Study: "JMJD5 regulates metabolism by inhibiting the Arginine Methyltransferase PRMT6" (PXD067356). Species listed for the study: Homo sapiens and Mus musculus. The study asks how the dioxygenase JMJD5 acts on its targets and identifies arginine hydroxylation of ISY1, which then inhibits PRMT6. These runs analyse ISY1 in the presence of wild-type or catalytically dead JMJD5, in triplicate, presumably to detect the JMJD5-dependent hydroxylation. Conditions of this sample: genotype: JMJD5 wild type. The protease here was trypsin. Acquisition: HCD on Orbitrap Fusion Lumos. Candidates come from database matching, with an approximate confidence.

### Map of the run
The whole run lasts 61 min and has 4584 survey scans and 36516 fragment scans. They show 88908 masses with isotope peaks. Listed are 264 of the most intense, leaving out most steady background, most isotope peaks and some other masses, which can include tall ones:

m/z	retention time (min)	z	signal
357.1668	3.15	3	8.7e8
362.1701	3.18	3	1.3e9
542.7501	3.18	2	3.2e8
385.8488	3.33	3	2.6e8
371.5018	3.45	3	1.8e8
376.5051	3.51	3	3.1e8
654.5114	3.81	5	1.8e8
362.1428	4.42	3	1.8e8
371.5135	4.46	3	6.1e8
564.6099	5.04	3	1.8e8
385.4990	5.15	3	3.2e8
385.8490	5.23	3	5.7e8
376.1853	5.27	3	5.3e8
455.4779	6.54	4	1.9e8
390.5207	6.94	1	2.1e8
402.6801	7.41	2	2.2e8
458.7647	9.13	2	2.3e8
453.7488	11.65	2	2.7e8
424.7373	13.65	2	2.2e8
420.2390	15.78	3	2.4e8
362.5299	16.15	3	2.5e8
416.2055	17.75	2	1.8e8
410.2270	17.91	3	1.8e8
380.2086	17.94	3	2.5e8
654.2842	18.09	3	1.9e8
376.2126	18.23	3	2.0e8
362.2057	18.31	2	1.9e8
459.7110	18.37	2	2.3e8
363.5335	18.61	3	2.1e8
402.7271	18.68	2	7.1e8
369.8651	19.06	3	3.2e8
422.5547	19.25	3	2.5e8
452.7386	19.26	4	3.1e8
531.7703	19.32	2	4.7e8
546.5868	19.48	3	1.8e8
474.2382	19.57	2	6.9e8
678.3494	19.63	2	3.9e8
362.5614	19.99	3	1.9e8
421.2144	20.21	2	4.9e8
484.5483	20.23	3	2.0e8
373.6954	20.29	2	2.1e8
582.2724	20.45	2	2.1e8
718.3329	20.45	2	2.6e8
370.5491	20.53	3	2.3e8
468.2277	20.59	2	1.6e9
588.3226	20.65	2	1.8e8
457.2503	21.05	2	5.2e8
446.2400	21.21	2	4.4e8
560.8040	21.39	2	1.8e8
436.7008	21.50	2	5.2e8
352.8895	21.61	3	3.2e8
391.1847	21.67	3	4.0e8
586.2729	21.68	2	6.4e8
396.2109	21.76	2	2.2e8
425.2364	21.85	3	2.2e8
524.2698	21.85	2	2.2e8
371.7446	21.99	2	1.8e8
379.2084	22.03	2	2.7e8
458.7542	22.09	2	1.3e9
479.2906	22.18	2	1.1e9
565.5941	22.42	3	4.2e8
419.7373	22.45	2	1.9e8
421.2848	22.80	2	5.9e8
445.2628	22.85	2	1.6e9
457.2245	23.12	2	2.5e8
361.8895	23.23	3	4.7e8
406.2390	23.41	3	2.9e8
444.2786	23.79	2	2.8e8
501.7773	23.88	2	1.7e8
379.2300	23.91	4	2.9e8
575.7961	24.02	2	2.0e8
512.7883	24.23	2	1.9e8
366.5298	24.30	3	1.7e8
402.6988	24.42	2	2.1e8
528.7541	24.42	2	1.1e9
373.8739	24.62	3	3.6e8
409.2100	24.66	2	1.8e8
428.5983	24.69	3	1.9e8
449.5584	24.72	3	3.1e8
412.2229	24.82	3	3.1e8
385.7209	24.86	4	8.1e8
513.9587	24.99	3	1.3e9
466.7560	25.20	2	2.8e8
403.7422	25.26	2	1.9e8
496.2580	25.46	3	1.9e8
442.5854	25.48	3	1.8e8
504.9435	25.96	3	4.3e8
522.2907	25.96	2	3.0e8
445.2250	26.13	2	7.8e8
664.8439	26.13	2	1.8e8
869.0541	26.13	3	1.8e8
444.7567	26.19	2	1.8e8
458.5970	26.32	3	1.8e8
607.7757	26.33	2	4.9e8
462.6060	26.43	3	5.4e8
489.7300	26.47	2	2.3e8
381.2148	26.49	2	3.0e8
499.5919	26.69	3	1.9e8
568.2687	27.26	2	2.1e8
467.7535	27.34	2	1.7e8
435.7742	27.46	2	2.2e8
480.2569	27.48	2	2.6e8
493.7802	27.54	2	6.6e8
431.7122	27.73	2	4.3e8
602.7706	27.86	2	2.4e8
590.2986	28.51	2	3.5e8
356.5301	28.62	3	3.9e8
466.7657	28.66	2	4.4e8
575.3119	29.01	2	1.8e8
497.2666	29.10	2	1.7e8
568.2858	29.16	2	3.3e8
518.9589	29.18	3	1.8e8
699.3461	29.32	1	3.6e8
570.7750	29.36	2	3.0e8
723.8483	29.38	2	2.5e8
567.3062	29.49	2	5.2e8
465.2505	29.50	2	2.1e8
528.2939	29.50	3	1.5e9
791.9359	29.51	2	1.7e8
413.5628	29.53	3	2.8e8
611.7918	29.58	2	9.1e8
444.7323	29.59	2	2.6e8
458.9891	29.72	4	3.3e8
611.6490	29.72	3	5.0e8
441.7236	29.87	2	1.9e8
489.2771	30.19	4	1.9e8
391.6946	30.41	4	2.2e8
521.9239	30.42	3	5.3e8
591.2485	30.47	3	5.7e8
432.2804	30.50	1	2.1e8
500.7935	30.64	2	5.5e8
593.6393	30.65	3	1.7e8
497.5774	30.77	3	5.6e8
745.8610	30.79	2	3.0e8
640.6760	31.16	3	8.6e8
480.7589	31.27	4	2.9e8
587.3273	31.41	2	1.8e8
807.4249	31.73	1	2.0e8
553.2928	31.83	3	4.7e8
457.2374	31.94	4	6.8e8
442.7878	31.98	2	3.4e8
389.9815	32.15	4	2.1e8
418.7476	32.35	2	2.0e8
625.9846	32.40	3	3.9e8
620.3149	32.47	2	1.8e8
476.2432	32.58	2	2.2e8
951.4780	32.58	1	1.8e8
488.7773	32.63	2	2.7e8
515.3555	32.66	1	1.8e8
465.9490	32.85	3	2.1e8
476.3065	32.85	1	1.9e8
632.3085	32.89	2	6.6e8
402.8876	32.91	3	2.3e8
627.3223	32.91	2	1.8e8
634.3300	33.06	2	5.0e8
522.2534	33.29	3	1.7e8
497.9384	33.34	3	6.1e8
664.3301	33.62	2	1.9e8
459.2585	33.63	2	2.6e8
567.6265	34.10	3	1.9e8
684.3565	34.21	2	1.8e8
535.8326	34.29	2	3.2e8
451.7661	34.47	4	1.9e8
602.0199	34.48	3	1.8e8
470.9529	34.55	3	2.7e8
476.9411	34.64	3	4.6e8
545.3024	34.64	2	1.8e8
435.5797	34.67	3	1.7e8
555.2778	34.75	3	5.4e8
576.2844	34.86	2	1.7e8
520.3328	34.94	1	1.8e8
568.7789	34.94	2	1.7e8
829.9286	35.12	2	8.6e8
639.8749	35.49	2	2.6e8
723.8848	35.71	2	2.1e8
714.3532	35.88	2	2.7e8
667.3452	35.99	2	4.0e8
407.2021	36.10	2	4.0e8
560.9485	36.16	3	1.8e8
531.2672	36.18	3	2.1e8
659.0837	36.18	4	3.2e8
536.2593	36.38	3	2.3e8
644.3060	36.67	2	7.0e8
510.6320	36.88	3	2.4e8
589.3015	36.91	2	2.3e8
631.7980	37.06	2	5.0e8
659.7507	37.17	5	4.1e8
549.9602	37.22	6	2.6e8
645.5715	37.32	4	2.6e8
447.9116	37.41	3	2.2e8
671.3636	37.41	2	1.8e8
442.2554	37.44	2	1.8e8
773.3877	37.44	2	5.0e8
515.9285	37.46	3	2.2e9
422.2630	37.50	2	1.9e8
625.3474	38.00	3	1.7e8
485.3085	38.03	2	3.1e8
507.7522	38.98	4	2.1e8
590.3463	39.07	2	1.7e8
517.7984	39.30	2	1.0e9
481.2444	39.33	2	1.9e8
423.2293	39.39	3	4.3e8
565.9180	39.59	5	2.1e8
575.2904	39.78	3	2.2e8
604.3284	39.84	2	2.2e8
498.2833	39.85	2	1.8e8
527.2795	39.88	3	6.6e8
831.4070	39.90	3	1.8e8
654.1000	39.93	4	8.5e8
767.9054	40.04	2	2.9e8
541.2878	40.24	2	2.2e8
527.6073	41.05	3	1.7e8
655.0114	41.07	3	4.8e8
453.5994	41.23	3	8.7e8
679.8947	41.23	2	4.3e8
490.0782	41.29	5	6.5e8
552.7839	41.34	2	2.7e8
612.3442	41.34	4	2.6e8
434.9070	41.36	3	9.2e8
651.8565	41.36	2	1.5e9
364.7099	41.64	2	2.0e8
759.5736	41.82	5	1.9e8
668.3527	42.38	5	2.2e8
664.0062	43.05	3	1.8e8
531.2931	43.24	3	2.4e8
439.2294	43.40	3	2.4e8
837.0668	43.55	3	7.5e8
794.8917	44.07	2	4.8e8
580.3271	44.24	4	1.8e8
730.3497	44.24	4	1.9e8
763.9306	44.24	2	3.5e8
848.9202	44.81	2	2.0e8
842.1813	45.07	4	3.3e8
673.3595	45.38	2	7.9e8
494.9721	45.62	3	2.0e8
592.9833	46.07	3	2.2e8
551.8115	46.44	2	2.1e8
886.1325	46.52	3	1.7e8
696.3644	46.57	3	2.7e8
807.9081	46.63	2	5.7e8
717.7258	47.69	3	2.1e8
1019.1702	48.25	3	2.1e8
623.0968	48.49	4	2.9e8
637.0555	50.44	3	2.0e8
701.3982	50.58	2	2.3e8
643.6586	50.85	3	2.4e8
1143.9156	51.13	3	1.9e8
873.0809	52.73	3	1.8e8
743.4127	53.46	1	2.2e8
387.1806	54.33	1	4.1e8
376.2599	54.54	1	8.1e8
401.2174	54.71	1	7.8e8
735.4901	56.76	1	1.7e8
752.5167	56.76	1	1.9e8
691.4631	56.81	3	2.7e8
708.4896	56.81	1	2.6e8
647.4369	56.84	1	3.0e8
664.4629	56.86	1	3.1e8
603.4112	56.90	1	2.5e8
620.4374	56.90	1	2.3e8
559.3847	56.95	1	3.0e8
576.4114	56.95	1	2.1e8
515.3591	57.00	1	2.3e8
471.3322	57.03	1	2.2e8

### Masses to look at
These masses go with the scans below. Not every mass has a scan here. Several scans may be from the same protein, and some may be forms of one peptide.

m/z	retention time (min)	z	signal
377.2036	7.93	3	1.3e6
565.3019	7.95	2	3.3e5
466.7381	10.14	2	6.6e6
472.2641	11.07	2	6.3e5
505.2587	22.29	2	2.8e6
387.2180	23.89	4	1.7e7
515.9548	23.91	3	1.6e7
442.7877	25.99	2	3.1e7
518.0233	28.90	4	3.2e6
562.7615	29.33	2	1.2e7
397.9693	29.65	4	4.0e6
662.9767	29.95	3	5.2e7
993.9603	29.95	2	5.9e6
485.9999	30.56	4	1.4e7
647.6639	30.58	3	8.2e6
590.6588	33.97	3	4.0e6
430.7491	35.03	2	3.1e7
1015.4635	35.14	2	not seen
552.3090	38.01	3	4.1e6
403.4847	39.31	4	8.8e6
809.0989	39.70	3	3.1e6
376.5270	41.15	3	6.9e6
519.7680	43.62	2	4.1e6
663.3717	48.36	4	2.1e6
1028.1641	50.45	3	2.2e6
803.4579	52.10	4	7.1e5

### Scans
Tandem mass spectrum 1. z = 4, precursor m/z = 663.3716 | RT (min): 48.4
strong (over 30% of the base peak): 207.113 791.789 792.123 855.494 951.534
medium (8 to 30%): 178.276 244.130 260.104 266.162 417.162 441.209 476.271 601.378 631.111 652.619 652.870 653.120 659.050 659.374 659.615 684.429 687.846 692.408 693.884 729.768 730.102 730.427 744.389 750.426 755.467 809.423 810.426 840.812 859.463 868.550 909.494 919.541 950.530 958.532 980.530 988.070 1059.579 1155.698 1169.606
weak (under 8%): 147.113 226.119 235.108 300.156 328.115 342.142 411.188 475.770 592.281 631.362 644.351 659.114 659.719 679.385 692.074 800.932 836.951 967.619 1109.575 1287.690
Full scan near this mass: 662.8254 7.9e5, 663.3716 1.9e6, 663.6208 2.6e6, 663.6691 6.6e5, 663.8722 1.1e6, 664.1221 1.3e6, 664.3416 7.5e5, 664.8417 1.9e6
Interpreted peaks: 147.11 -> y1 +K; 601.38 -> y5; 730.43 -> y6 +E; 859.46 -> y7 +E; 958.53 -> y8 +V; 1059.58 -> y9 +T; 1287.69 -> y11 +DL; 644.35 -> y11++; 693.88 -> y12++ +V; 750.43 -> y13++ +L; 855.49 -> y15++ +PL; 919.54 -> y16++ +K; 988.07 -> y17++ +H; 659.05 -> y17+++; 692.07 -> y18+++ +V; 729.77 -> y19+++ +L; 791.79 -> y21+++ +GE; 840.81 -> y22+++ +F; 260.10 -> b2-H2O; 1109.58 -> b20-NH3++; 659.11 -> prec-NH3++++; 300.16 -> internal-GEL; 692.41 -> y18+++ isotope; 730.10 -> y19+++ isotope; 792.12 -> y21+++ isotope
Peptide matches:
  [Carbamyl]-SFGELVHKPLLVDLTVEEGQRLK (toss-up, 55%)

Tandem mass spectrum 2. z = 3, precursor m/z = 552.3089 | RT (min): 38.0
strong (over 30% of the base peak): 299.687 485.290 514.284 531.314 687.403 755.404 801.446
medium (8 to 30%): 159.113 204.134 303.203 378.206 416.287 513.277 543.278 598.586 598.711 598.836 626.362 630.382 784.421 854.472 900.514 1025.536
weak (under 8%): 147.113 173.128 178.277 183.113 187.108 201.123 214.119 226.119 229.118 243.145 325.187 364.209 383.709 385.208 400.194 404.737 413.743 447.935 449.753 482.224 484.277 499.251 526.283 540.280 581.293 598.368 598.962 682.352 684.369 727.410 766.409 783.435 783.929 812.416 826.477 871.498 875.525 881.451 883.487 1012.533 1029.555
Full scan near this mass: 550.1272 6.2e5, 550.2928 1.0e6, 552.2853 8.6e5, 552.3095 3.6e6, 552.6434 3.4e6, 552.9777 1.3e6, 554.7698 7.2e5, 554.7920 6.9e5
Interpreted peaks: 147.11 -> y1 +K; 204.13 -> y2 +G; 303.20 -> y3 +V; 416.29 -> y4 +L; 531.31 -> y5 +D; 630.38 -> y6 +V; 687.40 -> y7 +G; 801.45 -> y8 +N; 900.51 -> y9 +V; 1029.56 -> y10 +E; 400.19 -> b4; 513.28 -> b5 +L; 626.36 -> b6 +I; 755.40 -> b7 +E; 378.21 -> b7++; 854.47 -> b8 +V; 1025.54 -> b10 +NG; 187.11 -> y2-NH3; 514.28 -> y5-NH3; 783.44 -> y8-H2O; 784.42 -> y8-NH3; 883.49 -> y9-NH3; 1012.53 -> y10-NH3; 783.93 -> y15-NH3++; 598.37 -> a6; 727.41 -> a7; 826.48 -> a8; 201.12 -> internal-EV-CO; 214.12 -> internal-VN; 229.12 -> internal-EV; 385.21 -> internal-GVDL
Peptide matches:
  AGDRLIEVNGVDLVGK (near certain, 99%)

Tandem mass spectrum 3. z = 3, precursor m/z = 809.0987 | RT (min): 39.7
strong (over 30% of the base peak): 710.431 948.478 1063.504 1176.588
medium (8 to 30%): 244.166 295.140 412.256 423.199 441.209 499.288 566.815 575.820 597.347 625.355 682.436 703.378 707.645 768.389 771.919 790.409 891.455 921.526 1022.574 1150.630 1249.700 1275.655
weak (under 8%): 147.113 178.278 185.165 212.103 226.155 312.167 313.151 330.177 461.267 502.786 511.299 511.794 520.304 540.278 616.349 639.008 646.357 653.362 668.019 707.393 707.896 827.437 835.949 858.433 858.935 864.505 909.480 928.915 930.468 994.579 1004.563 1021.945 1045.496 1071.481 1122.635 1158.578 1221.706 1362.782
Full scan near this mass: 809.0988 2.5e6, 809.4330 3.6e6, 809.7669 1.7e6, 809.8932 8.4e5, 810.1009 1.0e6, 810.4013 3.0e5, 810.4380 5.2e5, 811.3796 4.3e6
Interpreted peaks: 147.11 -> y1 +K; 244.17 -> y2 +P; 412.26 -> y4 +PA; 499.29 -> y5 +S; 646.36 -> y6 +F; 703.38 -> y7 +G; 790.41 -> y8 +S; 891.46 -> y9 +T; 948.48 -> y10 +G; 1063.50 -> y11 +D; 1176.59 -> y12 +L; 1275.66 -> y13 +V; 858.43 -> y18++; 597.35 -> b6; 710.43 -> b7 +L; 864.51 -> b9 +PG; 921.53 -> b10 +G; 461.27 -> b10++; 1022.57 -> b11 +T; 511.79 -> b11++; 1150.63 -> b12 +Q; 575.82 -> b12++; 1249.70 -> b13 +V; 625.36 -> b13++; 1362.78 -> b14 +L; 226.16 -> y2-H2O; 930.47 -> y10-H2O; 1045.50 -> y11-H2O; 1158.58 -> y12-H2O; 1004.56 -> b11-H2O; 502.79 -> b11-H2O++; 566.82 -> b12-H2O++; 616.35 -> b13-H2O++; 682.44 -> a7; 994.58 -> a11; 1122.64 -> a12; 1221.71 -> a13; 212.10 -> internal-PGG; 313.15 -> internal-PGGT; 441.21 -> internal-PGGTQ; 540.28 -> internal-PGGTQV; 858.94 -> y18++ isotope
Peptide matches:
  AQARGLLPGGTQVLDGTSGFSPAPK (near certain, 99%)

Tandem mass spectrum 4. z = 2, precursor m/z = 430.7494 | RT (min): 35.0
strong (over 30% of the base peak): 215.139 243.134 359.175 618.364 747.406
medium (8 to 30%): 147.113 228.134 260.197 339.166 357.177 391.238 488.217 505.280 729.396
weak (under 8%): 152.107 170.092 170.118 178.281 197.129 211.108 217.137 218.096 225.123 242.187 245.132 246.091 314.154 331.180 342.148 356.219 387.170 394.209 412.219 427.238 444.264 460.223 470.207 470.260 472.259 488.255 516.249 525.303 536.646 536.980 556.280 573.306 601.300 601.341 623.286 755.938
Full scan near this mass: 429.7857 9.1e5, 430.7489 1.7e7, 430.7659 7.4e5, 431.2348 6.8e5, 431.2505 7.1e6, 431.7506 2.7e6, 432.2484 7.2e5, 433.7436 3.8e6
Interpreted peaks: 147.11 -> y1 +K; 260.20 -> y2 +L; 391.24 -> y3 +M; 505.28 -> y4 +N; 618.36 -> y5 +I; 747.41 -> y6 +E; 243.13 -> b2 +LE; 356.22 -> b3 +I; 470.26 -> b4 +N; 601.30 -> b5 +M; 242.19 -> y2-H2O; 488.26 -> y4-NH3; 601.34 -> y5-NH3; 729.40 -> y6-H2O; 225.12 -> b2-H2O; 215.14 -> a2; 573.31 -> a5; 217.14 -> internal-ML-CO; 218.10 -> internal-NM-CO; 228.13 -> internal-IN; 245.13 -> internal-ML; 246.09 -> internal-NM; 339.17 -> internal-EIN-H2O; 357.18 -> internal-EIN; 359.18 -> internal-INM; 472.26 -> internal-INML; 488.22 -> internal-EINM
Peptide matches:
  LEINMLK (near certain, 99%)

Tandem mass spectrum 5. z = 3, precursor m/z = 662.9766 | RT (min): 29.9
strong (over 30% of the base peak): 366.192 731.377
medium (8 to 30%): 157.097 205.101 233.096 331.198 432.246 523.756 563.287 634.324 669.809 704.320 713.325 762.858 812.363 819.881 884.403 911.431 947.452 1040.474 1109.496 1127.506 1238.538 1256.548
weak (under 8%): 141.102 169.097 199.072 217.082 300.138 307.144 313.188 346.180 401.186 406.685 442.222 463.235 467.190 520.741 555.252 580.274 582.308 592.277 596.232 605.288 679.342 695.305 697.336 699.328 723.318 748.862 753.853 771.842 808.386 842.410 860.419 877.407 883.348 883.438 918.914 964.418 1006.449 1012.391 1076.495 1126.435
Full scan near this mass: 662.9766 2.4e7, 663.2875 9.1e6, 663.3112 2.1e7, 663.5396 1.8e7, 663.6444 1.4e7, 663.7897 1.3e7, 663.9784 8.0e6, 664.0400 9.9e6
Interpreted peaks: 331.20 -> y3 +PSK; 432.25 -> y4 +T; 563.29 -> y5 +M; 634.32 -> y6 +A; 731.38 -> y7 +P; 366.19 -> y7++; 860.42 -> y8 +E; 947.45 -> y9 +S; 1076.50 -> y10 +E; 771.84 -> y14++; 233.10 -> b2 +TM; 346.18 -> b3 +I; 582.31 -> b5 +VH; 697.34 -> b6 +D; 812.36 -> b7 +D; 406.69 -> b7++; 911.43 -> b8 +V; 1040.47 -> b9 +E; 520.74 -> b9++; 1127.51 -> b10 +S; 1256.55 -> b11 +E; 313.19 -> y3-H2O; 157.10 -> y3-H2O++; 842.41 -> y8-H2O; 1109.50 -> b10-H2O; 555.25 -> b10-H2O++; 1238.54 -> b11-H2O; 205.10 -> a2; 883.44 -> a8; 141.10 -> internal-PA-CO; 169.10 -> internal-PA; 199.07 -> internal-ES-H2O; 217.08 -> internal-ES; 300.14 -> internal-PAM; 401.19 -> internal-PAMT; 467.19 -> internal-VHDD
Peptide matches:
  TMIVHDDVESEPAMTPSK (near certain, 99%)
Likely also present: RPEGRTYADYESVNEC[Carbamidomethyl]MEGVC[Carbamidomethyl]K, charge 4, m/z 663.29; its peaks: 307.14 -> y2; 463.24 -> y4; 592.28 -> y5; 723.32 -> y6; 883.35 -> y7; 1012.39 -> y8; 1126.44 -> y9

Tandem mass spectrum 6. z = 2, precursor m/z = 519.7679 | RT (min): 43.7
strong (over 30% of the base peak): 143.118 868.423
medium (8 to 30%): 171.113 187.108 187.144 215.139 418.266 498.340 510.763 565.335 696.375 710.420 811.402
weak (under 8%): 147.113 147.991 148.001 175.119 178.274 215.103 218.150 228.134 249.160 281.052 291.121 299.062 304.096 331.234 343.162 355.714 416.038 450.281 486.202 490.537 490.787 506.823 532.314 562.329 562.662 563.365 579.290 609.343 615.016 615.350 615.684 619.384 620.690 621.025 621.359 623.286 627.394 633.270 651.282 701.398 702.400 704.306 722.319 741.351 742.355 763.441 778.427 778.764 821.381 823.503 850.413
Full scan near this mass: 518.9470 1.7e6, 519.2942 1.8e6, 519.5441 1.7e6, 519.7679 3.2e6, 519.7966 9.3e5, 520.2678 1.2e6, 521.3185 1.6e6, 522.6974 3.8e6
Interpreted peaks: 147.11 -> y1 +K; 218.15 -> y2 +A; 331.23 -> y3 +L; 418.27 -> y4 +S; 565.34 -> y5 +F; 696.38 -> y6 +M; 811.40 -> y7 +D; 868.42 -> y8 +G; 171.11 -> b2 +GL; 228.13 -> b3 +G; 343.16 -> b4 +D; 821.38 -> b8; 850.41 -> y8-H2O; 143.12 -> a2; 510.76 -> prec-H2O++; 304.10 -> internal-GDM
Peptide matches:
  GLGDMFSLAK (near certain, 99%)

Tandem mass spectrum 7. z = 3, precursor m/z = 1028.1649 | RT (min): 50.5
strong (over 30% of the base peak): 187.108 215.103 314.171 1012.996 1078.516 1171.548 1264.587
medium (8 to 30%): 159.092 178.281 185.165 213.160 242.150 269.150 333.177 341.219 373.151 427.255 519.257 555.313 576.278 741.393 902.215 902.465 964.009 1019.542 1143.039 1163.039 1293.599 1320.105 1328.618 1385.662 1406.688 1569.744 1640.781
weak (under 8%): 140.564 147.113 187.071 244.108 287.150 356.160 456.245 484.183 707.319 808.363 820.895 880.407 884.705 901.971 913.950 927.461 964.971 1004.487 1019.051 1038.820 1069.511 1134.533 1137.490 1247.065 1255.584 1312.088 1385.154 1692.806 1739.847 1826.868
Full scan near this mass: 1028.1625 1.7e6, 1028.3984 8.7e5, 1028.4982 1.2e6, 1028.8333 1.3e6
Interpreted peaks: 147.11 -> y1 +K; 333.18 -> y3 +GE; 519.26 -> y4 +W; 576.28 -> y5 +G; 707.32 -> y6 +M; 808.36 -> y7 +T; 1137.49 -> y10 +SNQ; 1293.60 -> y11 +R; 1406.69 -> y12 +I; 1569.74 -> y13 +Y; 1640.78 -> y14 +A; 820.90 -> y14++; 1739.85 -> y15 +V; 1826.87 -> y16 +S; 913.95 -> y16++; 1013.00 -> y18++ +PT; 1078.52 -> y19++ +M; 1143.04 -> y20++ +E; 1171.55 -> y21++ +G; 1264.59 -> y22++ +W; 1328.62 -> y23++ +Q; 1385.15 -> y24++ +L; 215.10 -> b2 +DV; 314.17 -> b3 +V; 427.26 -> b4 +L; 555.31 -> b5 +Q; 741.39 -> b6 +W; 927.46 -> b8 +GE; 1004.49 -> y18-NH3++; 1069.51 -> y19-H2O++; 1134.53 -> y20-NH3++; 1163.04 -> y21-NH3++; 1255.58 -> y22-H2O++; 1320.11 -> y23-NH3++; 187.11 -> a2; 185.17 -> internal-VL-CO; 187.07 -> internal-GE; 213.16 -> internal-VL; 242.15 -> internal-LQ; 244.11 -> internal-WG; 341.22 -> internal-VLQ; 373.15 -> internal-WGE; 456.25 -> internal-PTSVA; 159.09 -> Imm-W; 1385.66 -> y24++ isotope
Peptide matches:
  DVVLQWGEMPTSVAYIRSNQTMGWGEK (near certain, 99%)

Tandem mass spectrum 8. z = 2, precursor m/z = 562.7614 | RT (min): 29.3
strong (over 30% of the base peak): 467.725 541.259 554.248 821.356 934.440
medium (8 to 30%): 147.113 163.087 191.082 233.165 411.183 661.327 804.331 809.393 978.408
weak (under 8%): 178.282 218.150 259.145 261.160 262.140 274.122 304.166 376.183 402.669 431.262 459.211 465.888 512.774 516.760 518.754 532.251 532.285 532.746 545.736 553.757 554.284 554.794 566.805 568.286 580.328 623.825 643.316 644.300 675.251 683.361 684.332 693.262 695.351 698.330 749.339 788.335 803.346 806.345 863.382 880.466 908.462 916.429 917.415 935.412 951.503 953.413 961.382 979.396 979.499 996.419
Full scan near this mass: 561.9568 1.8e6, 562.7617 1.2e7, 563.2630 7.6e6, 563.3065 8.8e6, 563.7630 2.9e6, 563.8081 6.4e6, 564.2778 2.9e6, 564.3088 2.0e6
Interpreted peaks: 147.11 -> y1 +K; 262.14 -> y2 +D; 376.18 -> y3 +N; 532.29 -> y4 +R; 661.33 -> y5 +E; 821.36 -> y6 +C[Carbamidomethyl]; 411.18 -> y6++; 934.44 -> y7 +L; 467.73 -> y7++; 191.08 -> b1 +[Carbamyl]-F; 304.17 -> b2 +L; 749.34 -> b5 +C[Carbamidomethyl]ER; 863.38 -> b6 +N; 978.41 -> b7 +D; 643.32 -> y5-H2O; 644.30 -> y5-NH3; 803.35 -> y6-H2O; 804.33 -> y6-NH3; 402.67 -> y6-NH3++; 916.43 -> y7-H2O; 917.42 -> y7-NH3; 459.21 -> y7-NH3++; 961.38 -> b7-NH3; 163.09 -> a1; 553.76 -> prec-H2O++; 554.25 -> prec-NH3++; 274.12 -> internal-LC[Carbamidomethyl]
Peptide matches:
  [Carbamyl]-FLC[Carbamidomethyl]ERNDK (very likely, 85%)

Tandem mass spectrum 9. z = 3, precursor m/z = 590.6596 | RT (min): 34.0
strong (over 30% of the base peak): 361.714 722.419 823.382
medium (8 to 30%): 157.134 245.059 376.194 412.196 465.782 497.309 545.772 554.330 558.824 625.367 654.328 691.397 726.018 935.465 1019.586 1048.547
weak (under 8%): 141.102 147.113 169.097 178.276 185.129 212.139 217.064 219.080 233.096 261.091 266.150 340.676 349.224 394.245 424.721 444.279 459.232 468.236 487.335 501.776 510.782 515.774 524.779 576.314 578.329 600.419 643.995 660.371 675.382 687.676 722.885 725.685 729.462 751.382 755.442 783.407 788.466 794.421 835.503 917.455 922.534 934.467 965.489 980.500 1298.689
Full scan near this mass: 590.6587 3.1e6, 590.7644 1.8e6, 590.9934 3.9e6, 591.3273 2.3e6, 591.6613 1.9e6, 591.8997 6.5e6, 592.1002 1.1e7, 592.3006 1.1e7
Interpreted peaks: 147.11 -> y1 +K; 497.31 -> y5; 554.33 -> y6 +G; 625.37 -> y7 +A; 722.42 -> y8 +P; 361.71 -> y8++; 835.50 -> y9 +L; 922.53 -> y10 +S; 1019.59 -> y11 +P; 558.82 -> y12++ +P; 691.40 -> y15++ +PPA; 755.44 -> y16++ +K; 261.09 -> b2 +ME; 654.33 -> b6; 751.38 -> b7 +P; 376.19 -> b7++; 424.72 -> b8++ +P; 935.47 -> b9 +S; 468.24 -> b9++; 1048.55 -> b10 +L; 524.78 -> b10++; 917.46 -> b9-H2O; 459.23 -> b9-H2O++; 515.77 -> b10-H2O++; 233.10 -> a2; 141.10 -> internal-PA-CO; 169.10 -> internal-PA; 266.15 -> internal-PPA; 394.25 -> internal-KPPA
Peptide matches:
  MEKPPAPPSLPAGPPGVK (near certain, 99%)

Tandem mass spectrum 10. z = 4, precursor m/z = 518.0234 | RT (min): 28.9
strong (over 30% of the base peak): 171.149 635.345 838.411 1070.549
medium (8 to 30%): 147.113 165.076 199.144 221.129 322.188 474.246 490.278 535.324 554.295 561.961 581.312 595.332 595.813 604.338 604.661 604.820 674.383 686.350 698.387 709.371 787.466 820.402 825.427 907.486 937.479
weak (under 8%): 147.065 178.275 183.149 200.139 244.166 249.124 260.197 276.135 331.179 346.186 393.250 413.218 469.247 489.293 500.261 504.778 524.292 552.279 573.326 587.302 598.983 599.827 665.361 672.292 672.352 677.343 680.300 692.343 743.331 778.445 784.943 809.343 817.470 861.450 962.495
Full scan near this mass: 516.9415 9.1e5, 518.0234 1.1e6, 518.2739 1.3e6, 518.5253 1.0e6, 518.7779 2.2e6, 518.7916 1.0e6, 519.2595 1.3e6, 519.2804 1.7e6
Interpreted peaks: 147.11 -> y1 +K; 260.20 -> y2 +I; 535.32 -> y5 +GAF; 698.39 -> y6 +Y; 861.45 -> y7 +Y; 962.50 -> y8 +T; 346.19 -> b8+++; 554.30 -> b9++ +A; 604.82 -> b10++ +T; 686.35 -> b11++ +Y; 595.81 -> b10-H2O++; 677.34 -> b11-H2O++
Peptide matches:
  KYSHHRNIATYYGAFIK (very likely, 90%)

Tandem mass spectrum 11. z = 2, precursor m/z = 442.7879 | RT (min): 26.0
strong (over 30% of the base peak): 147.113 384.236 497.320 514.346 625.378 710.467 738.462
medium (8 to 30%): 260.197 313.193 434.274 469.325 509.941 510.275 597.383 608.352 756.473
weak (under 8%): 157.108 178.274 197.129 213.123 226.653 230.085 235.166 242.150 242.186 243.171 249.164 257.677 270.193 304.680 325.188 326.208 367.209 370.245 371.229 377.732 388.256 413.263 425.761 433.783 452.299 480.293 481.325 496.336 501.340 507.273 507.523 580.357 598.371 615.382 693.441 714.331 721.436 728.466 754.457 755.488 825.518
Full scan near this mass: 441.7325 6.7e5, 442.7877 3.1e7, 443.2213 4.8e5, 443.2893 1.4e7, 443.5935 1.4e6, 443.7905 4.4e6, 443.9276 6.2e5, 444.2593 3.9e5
Interpreted peaks: 147.11 -> y1 +K; 260.20 -> y2 +L; 388.26 -> y3 +Q; 501.34 -> y4 +I; 615.38 -> y5 +N; 728.47 -> y6 +L; 270.19 -> b2 +RL; 384.24 -> b3 +N; 497.32 -> b4 +I; 249.16 -> b4++; 625.38 -> b5 +Q; 313.19 -> b5++; 738.46 -> b6 +L; 242.19 -> y2-H2O; 243.17 -> y2-NH3; 370.25 -> y3-H2O; 371.23 -> y3-NH3; 367.21 -> b3-NH3; 480.29 -> b4-NH3; 608.35 -> b5-NH3; 304.68 -> b5-NH3++; 721.44 -> b6-NH3; 469.33 -> a4; 597.38 -> a5; 710.47 -> a6; 433.78 -> prec-H2O++; 434.27 -> prec-NH3++; 242.15 -> internal-IQ
Peptide matches:
  RLNIQLK (near certain, 99%)

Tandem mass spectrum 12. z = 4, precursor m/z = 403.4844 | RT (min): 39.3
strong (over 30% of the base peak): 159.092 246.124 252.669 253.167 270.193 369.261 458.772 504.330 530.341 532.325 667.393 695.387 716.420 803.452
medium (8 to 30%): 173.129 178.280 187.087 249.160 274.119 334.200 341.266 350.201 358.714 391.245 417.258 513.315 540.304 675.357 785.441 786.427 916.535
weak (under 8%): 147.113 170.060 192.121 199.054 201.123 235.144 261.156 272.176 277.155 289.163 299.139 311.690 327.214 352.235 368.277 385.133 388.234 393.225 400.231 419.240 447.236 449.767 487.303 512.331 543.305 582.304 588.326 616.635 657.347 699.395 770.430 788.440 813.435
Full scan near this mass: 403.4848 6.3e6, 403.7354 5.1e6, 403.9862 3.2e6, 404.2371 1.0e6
Interpreted peaks: 147.11 -> y1 +K; 261.16 -> y2 +N; 417.26 -> y3 +R; 530.34 -> y4 +L; 716.42 -> y5 +W; 358.71 -> y5++; 803.45 -> y6 +S; 916.54 -> y7 +L; 458.77 -> y7++; 540.30 -> y8++ +Y; 270.19 -> b2 +LR; 369.26 -> b3 +V; 532.33 -> b4 +Y; 695.39 -> b5 +Y; 400.23 -> y3-NH3; 512.33 -> y4-H2O; 513.32 -> y4-NH3; 699.40 -> y5-NH3; 350.20 -> y5-NH3++; 785.44 -> y6-H2O; 786.43 -> y6-NH3; 393.23 -> y6-H2O++; 449.77 -> y7-H2O++; 253.17 -> b2-NH3; 352.24 -> b3-NH3; 341.27 -> a3; 504.33 -> a4; 667.39 -> a5; 173.13 -> internal-LS-CO; 201.12 -> internal-LS; 246.12 -> internal-SW-CO; 249.16 -> internal-YL-CO; 274.12 -> internal-SW; 277.16 -> internal-YL; 419.24 -> internal-RVY; 543.31 -> internal-SWLR; 582.30 -> internal-RVYY; 159.09 -> Imm-W
Peptide matches:
  LRVYYLSWLRNK (near certain, 99%)

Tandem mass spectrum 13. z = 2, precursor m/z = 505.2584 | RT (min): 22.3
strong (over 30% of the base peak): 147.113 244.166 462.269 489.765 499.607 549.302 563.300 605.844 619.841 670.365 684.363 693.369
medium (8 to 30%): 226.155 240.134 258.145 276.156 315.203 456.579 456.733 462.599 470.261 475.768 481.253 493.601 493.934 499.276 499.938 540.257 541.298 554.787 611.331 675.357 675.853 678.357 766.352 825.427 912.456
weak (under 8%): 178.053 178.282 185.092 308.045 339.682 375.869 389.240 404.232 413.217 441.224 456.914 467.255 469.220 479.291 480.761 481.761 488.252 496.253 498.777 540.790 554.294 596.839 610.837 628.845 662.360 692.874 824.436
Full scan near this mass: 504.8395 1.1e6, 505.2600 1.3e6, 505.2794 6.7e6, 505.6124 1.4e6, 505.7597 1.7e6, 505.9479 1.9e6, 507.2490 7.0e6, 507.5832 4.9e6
Interpreted peaks: 147.11 -> y1 +K; 244.17 -> y2 +P; 470.26 -> y4 +PE; 541.30 -> y5 +A; 678.36 -> y6 +H; 339.68 -> y6++; 825.43 -> y7 +F; 413.22 -> y7++; 912.46 -> y8 +S; 456.73 -> y8++; 185.09 -> b2 +PS; 469.22 -> b4 +FH; 540.26 -> b5 +A; 766.35 -> b7 +PE; 226.16 -> y2-H2O; 441.22 -> a4; 496.25 -> prec-H2O++
Peptide matches:
  PSFHAPEPK (near certain, 99%)

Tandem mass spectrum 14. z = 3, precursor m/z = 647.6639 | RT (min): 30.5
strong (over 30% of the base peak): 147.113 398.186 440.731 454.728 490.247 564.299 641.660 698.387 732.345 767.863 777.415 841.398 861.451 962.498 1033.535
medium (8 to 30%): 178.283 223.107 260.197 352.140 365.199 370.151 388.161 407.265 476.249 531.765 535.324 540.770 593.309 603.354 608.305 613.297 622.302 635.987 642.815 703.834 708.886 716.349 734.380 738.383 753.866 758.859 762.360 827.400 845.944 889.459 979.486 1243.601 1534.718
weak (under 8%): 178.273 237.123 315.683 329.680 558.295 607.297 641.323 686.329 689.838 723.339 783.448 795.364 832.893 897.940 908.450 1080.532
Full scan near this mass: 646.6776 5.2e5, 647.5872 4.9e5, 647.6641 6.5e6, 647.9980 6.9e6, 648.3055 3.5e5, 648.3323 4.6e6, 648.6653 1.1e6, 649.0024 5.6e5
Relative to scan 10, this peptide measures about 128.09 Da lighter. Shared peaks include scan 10's y1, y2, y5, y6, y7 and y8. Moved by the same mass, divided by the ion's charge: scan 10's b9++ to 490.25 (b8++ here), b10++ to 540.77 (b9++ here), b11++ to 622.30 (b10++ here).
Interpreted peaks: 147.11 -> y1 +K; 260.20 -> y2 +I; 407.27 -> y3 +F; 535.32 -> y5 +GA; 698.39 -> y6 +Y; 861.45 -> y7 +Y; 962.50 -> y8 +T; 1033.54 -> y9 +A; 708.89 -> y12++ +RNI; 777.42 -> y13++ +H; 845.94 -> y14++ +H; 564.30 -> y14+++; 889.46 -> y15++ +S; 593.31 -> y15+++; 388.16 -> b3 +YSH; 795.36 -> b6 +HRN; 398.19 -> b6++; 908.45 -> b7 +I; 454.73 -> b7++; 979.49 -> b8 +A; 490.25 -> b8++; 1080.53 -> b9 +T; 540.77 -> b9++; 1243.60 -> b10 +Y; 622.30 -> b10++; 703.83 -> b11++ +Y; 732.35 -> b12++ +G; 1534.72 -> b13 +A; 767.86 -> b13++; 841.40 -> b14++ +F; 897.94 -> b15++ +I; 370.15 -> b3-H2O; 531.77 -> b9-H2O++; 613.30 -> b10-H2O++; 723.34 -> b12-H2O++; 758.86 -> b13-H2O++; 223.11 -> a2; 641.66 -> prec-H2O+++
Peptide matches:
  YSHHRNIATYYGAFIK (near certain, 99%)

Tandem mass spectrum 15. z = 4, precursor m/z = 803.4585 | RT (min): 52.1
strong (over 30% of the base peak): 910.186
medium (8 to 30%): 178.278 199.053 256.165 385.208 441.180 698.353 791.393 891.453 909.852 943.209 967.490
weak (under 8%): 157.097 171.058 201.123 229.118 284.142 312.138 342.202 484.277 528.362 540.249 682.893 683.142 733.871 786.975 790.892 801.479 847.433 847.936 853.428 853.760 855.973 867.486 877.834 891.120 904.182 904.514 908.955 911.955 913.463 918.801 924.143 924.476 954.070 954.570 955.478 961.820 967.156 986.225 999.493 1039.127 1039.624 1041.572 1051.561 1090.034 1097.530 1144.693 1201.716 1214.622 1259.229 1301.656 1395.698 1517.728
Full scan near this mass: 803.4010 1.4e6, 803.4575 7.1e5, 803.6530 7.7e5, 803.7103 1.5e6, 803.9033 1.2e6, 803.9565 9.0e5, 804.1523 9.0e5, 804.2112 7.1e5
Interpreted peaks: 954.07 -> y18++; 1039.13 -> y20++ +GI; 909.85 -> y27+++; 157.10 -> b1 +[Carbamyl]-L; 256.17 -> b2 +V; 385.21 -> b3 +E; 484.28 -> b4 +V; 954.57 -> y18++ isotope; 1039.62 -> y20++ isotope
Peptide matches:
  [Carbamyl]-LVEVPNDGGPLGIHVVPFSARGGRTLGLLVK (toss-up, 40%)

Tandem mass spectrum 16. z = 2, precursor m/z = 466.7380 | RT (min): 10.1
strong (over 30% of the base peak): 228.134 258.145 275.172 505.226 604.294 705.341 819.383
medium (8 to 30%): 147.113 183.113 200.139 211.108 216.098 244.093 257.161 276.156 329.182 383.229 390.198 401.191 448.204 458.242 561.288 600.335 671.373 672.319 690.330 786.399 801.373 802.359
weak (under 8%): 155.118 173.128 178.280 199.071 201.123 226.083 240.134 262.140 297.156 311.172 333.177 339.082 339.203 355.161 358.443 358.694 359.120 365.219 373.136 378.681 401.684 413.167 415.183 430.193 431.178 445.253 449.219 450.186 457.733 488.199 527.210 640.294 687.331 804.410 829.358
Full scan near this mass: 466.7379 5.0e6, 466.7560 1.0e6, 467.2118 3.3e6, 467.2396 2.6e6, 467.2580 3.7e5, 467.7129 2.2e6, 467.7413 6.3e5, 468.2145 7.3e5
Interpreted peaks: 147.11 -> y1 +K; 275.17 -> y2 +Q; 390.20 -> y3 +D; 505.23 -> y4 +D; 604.29 -> y5 +V; 705.34 -> y6 +T; 819.38 -> y7 +N; 228.13 -> b2 +LN; 329.18 -> b3 +T; 257.16 -> y2-H2O; 258.15 -> y2-NH3; 488.20 -> y4-NH3; 687.33 -> y6-H2O; 801.37 -> y7-H2O; 802.36 -> y7-NH3; 401.19 -> y7-H2O++; 401.68 -> y7-NH3++; 211.11 -> b2-NH3; 311.17 -> b3-H2O; 640.29 -> b6-H2O; 200.14 -> a2; 457.73 -> prec-H2O++; 173.13 -> internal-TV-CO; 183.11 -> internal-TV-H2O; 201.12 -> internal-TV; 216.10 -> internal-NT; 359.12 -> internal-DDQ; 430.19 -> internal-NTVD; 431.18 -> internal-TVDD
Peptide matches:
  LNTVDDQK (near certain, 99%)
Likely also present: NEELGDEK, charge 2, m/z 467.21; its peaks: 244.09 -> b2; 276.16 -> y2; 373.14 -> b3; 448.20 -> y4; 561.29 -> y5; 690.33 -> y6

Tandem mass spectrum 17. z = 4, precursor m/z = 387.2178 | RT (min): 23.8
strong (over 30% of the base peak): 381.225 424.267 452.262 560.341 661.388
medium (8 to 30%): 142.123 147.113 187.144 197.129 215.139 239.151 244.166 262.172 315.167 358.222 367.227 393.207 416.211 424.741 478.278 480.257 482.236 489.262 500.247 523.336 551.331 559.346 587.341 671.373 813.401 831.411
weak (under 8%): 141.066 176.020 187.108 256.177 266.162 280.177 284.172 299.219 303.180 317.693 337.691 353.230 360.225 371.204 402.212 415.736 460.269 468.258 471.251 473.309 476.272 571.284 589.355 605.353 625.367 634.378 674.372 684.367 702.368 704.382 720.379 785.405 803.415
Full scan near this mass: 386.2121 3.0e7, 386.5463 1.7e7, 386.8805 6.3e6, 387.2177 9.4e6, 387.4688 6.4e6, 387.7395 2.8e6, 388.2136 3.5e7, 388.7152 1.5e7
Interpreted peaks: 147.11 -> y1 +K; 284.17 -> y2 +H; 381.23 -> y3 +P; 478.28 -> y4 +P; 634.38 -> y5 +R; 317.69 -> y5++; 367.23 -> y6++ +V; 424.74 -> y7++ +D; 489.26 -> y8++ +E; 266.16 -> y2-H2O; 460.27 -> y4-H2O; 415.74 -> y7-H2O++; 480.26 -> y8-H2O++; 452.26 -> b4-H2O; 551.33 -> b5-H2O; 215.14 -> a2; 353.23 -> internal-VRP; 371.20 -> internal-DVR; 468.26 -> internal-DVRP; 500.25 -> internal-EDVR
Peptide matches:
  ELRAVEDVRPPHK (near certain, 99%)

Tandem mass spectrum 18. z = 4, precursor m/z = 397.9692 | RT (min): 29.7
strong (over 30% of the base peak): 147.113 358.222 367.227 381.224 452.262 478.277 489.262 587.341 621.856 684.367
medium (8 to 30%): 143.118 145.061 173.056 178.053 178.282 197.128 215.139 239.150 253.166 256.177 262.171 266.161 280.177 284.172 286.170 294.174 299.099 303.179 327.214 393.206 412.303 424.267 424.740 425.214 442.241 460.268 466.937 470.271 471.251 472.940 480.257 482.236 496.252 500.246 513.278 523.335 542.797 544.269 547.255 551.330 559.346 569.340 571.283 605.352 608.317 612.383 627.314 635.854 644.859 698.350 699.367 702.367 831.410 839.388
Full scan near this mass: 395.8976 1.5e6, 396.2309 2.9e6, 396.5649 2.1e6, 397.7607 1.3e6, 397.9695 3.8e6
Against scan 17, this peptide measures about 43.01 Da heavier. Shared peaks include that scan's y1, y2, y3, y4, y6++, y7++ and y8++.
Interpreted peaks: 147.11 -> y1 +K; 284.17 -> y2 +H; 381.22 -> y3 +P; 478.28 -> y4 +P; 367.23 -> y6++ +VR; 424.74 -> y7++ +D; 489.26 -> y8++ +E; 472.94 -> y12+++; 173.06 -> b1 +[Carbamyl]-E; 442.24 -> b3 +LR; 513.28 -> b4 +A; 266.16 -> y2-H2O; 460.27 -> y4-H2O; 480.26 -> y8-H2O++; 425.21 -> b3-NH3; 496.25 -> b4-NH3; 839.39 -> b7-NH3; 145.06 -> a1; 327.21 -> internal-RAV; 500.25 -> internal-EDVR
Peptide matches:
  [Carbamyl]-ELRAVEDVRPPHK (very likely, 90%)

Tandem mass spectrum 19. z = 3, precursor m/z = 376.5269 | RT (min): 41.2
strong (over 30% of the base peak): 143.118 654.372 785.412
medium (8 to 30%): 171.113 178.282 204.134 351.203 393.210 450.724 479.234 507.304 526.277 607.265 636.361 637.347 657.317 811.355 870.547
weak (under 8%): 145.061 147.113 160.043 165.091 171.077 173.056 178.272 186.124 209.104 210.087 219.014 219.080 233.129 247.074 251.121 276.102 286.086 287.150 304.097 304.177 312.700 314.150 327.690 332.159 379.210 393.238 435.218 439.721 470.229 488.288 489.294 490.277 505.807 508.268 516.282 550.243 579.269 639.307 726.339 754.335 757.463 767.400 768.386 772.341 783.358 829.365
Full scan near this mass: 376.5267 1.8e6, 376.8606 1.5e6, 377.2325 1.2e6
Interpreted peaks: 147.11 -> y1 +K; 204.13 -> y2 +G; 351.20 -> y3 +F; 507.30 -> y4 +R; 654.37 -> y5 +F; 327.69 -> y5++; 785.41 -> y6 +M; 393.21 -> y6++; 450.72 -> y7++ +D; 479.23 -> y8++ +G; 171.11 -> b2 +GL; 186.12 -> y2-H2O; 489.29 -> y4-H2O; 490.28 -> y4-NH3; 637.35 -> y5-NH3; 768.39 -> y6-NH3; 470.23 -> y8-H2O++; 143.12 -> a2; 145.06 -> internal-GD-CO; 173.06 -> internal-GD; 219.08 -> internal-DM-CO; 247.07 -> internal-DM; 304.10 -> internal-GDM; 304.18 -> internal-FR; 435.22 -> internal-MFR; 508.27 -> internal-FRFG; 550.24 -> internal-DMFR
Peptide matches:
  GLGDMFRFGK (near certain, 99%)

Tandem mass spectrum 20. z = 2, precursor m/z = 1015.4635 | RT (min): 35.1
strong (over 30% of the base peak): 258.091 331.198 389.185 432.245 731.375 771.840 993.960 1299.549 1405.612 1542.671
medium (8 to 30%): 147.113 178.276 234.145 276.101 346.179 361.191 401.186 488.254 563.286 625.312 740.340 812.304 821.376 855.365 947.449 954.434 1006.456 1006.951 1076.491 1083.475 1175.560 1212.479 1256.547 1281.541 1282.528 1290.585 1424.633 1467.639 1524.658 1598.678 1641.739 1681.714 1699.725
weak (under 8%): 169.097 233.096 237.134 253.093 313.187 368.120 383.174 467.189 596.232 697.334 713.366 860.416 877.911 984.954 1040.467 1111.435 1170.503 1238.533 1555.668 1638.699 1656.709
Against scan 5, this peptide measures about 43.00 Da heavier. Recurring here: scan 5's y3, y4, y5, y7, y8, y9, y10 and y14++. Moved by the same mass: scan 5's b2 to 276.10, b3 to 389.19, b5 to 625.31, b6 to 740.34, b7 to 855.37.
Interpreted peaks: 147.11 -> y1 +K; 234.15 -> y2 +S; 331.20 -> y3 +P; 432.25 -> y4 +T; 563.29 -> y5 +M; 731.38 -> y7 +PA; 860.42 -> y8 +E; 947.45 -> y9 +S; 1076.49 -> y10 +E; 1175.56 -> y11 +V; 1290.59 -> y12 +D; 1405.61 -> y13 +D; 1542.67 -> y14 +H; 771.84 -> y14++; 1641.74 -> y15 +V; 821.38 -> y15++; 877.91 -> y16++ +I; 276.10 -> b2 +[Carbamyl]-TM; 389.19 -> b3 +I; 488.25 -> b4 +V; 625.31 -> b5 +H; 740.34 -> b6 +D; 855.37 -> b7 +D; 954.43 -> b8 +V; 1083.48 -> b9 +E; 1170.50 -> b10 +S; 1299.55 -> b11 +E; 1467.64 -> b13 +PA; 1598.68 -> b14 +M; 1699.73 -> b15 +T; 313.19 -> y3-H2O; 713.37 -> y7-H2O; 1524.66 -> y14-H2O; 258.09 -> b2-H2O; 1281.54 -> b11-H2O; 1681.71 -> b15-H2O; 361.19 -> a3; 1006.46 -> prec-H2O++; 1006.95 -> prec-NH3++; 169.10 -> internal-PA; 233.10 -> internal-MT; 237.13 -> internal-VH; 253.09 -> internal-HD; 368.12 -> internal-HDD; 401.19 -> internal-PAMT; 467.19 -> internal-VHDD
Peptide matches:
  [Carbamyl]-TMIVHDDVESEPAMTPSK (likely, 80%)

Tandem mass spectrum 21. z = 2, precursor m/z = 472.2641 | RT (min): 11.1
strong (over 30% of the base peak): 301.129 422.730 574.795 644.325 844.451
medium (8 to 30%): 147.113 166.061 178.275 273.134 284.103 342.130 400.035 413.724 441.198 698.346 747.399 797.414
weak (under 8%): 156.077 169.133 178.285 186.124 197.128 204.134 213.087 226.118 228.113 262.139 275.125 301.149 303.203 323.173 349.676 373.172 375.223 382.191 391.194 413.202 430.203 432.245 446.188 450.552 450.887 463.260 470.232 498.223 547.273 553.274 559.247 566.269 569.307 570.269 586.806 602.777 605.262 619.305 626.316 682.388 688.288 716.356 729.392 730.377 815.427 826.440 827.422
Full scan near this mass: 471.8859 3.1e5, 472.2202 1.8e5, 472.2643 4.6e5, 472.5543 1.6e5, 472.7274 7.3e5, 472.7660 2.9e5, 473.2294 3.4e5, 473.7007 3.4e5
Interpreted peaks: 147.11 -> y1 +K; 262.14 -> y2 +D; 375.22 -> y3 +I; 747.40 -> y6 +SRE; 844.45 -> y7 +P; 422.73 -> y7++; 197.13 -> b2 +VP; 569.31 -> b5 +SRE; 682.39 -> b6 +I; 797.41 -> b7 +D; 729.39 -> y6-H2O; 730.38 -> y6-NH3; 826.44 -> y7-H2O; 827.42 -> y7-NH3; 413.72 -> y7-H2O++; 169.13 -> a2; 463.26 -> prec-H2O++; 470.23 -> internal-PSRE; 698.35 -> internal-PSREID
Peptide matches:
  VPSREIDK (likely, 65%)
Likely also present: YHPDEVGK, charge 2, m/z 472.73; its peaks: 204.13 -> y2; 301.13 -> b2; 303.20 -> y3; 432.25 -> y4; 547.27 -> y5; 644.33 -> y6

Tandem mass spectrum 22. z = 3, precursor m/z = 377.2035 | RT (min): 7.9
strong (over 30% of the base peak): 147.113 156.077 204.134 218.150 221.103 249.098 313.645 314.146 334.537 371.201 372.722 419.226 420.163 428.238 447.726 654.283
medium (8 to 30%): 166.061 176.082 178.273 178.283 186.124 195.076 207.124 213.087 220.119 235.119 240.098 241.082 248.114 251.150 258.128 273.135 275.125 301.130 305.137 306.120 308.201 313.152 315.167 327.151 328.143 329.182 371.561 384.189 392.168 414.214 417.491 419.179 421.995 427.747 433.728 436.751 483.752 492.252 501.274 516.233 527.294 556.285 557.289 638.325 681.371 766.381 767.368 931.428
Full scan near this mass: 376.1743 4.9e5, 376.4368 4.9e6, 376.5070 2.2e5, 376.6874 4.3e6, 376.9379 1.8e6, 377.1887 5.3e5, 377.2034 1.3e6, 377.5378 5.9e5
Interpreted peaks: 147.11 -> y1 +K; 218.15 -> y2 +A; 308.20 -> y5++ +RIQ; 372.72 -> y6++ +E; 436.75 -> y7++ +Q; 501.27 -> y8++ +E; 492.25 -> b8++; 329.18 -> y3-NH3; 427.75 -> y7-H2O++; 428.24 -> y7-NH3++; 240.10 -> b2-H2O; 241.08 -> b2-NH3; 654.28 -> b5-NH3; 327.15 -> b5-H2O++; 766.38 -> b6-H2O; 767.37 -> b6-NH3; 384.19 -> b6-NH3++; 447.73 -> b7-H2O++; 371.20 -> prec-H2O+++; 527.29 -> internal-QERI
Peptide matches:
  QEQERIQAK (near certain, 99%)

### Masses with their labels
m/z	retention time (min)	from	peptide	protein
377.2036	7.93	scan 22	QEQERIQAK	PARD3
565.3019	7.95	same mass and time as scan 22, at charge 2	QEQERIQAK	PARD3
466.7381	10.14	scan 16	LNTVDDQK	PARD3
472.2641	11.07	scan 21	VPSREIDK (uncertain)	SF3A2, if the peptide is right
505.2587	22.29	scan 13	PSFHAPEPK	MAP4K4
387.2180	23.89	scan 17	ELRAVEDVRPPHK	MAP4K4
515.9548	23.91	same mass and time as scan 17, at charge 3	ELRAVEDVRPPHK	MAP4K4
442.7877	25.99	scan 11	RLNIQLK	PARD3
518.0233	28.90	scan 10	KYSHHRNIATYYGAFIK	MAP4K4 (or a close relative)
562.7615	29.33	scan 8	[Carbamyl]-FLC[Carbamidomethyl]ERNDK	MAP4K4 (or a close relative)
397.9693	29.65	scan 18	[Carbamyl]-ELRAVEDVRPPHK	MAP4K4
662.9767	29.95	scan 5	TMIVHDDVESEPAMTPSK	MAP4K4
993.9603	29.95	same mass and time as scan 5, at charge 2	TMIVHDDVESEPAMTPSK	MAP4K4
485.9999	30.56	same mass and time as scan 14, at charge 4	YSHHRNIATYYGAFIK	MAP4K4 (or a close relative)
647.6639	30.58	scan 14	YSHHRNIATYYGAFIK	MAP4K4 (or a close relative)
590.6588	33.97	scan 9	MEKPPAPPSLPAGPPGVK	SF3A2
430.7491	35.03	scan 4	LEINMLK	MAP4K4
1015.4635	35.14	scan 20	[Carbamyl]-TMIVHDDVESEPAMTPSK (uncertain)	MAP4K4, if the peptide is right
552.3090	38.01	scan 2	AGDRLIEVNGVDLVGK	PARD3
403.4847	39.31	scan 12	LRVYYLSWLRNK	MAP4K4 (or a close relative)
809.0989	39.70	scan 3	AQARGLLPGGTQVLDGTSGFSPAPK	CCNL2
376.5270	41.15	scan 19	GLGDMFRFGK	PARD3
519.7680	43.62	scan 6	GLGDMFSLAK	a variant or close relative of PARD3
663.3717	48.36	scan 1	[Carbamyl]-SFGELVHKPLLVDLTVEEGQRLK (uncertain)	MAP4K4, if the peptide is right
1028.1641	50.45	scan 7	DVVLQWGEMPTSVAYIRSNQTMGWGEK	MAP4K4
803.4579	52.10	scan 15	[Carbamyl]-LVEVPNDGGPLGIHVVPFSARGGRTLGLLVK (only a guess)	PARD3, if the peptide is right

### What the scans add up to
- Scans 2, 6, 11, 16, 19 and 22: 6 peptides of Partitioning defective 3 homolog (PARD3, Q8TEW0) or of its close relatives. Scan 15 may belong here too.
- Scans 4, 5, 7, 8, 10, 12, 13, 14, 17 and 18: 9 peptides of Mitogen-activated protein kinase kinase kinase kinase 4 (MAP4K4, O95819). These scans cover residues 68-91, 549-557, 748-760, 814-831, 989-1000, 1153-1179 and 1205-1212 of its 1239 residues. 4 of the peptides could also come from a close relative. Scans 1 and 20 may belong here too.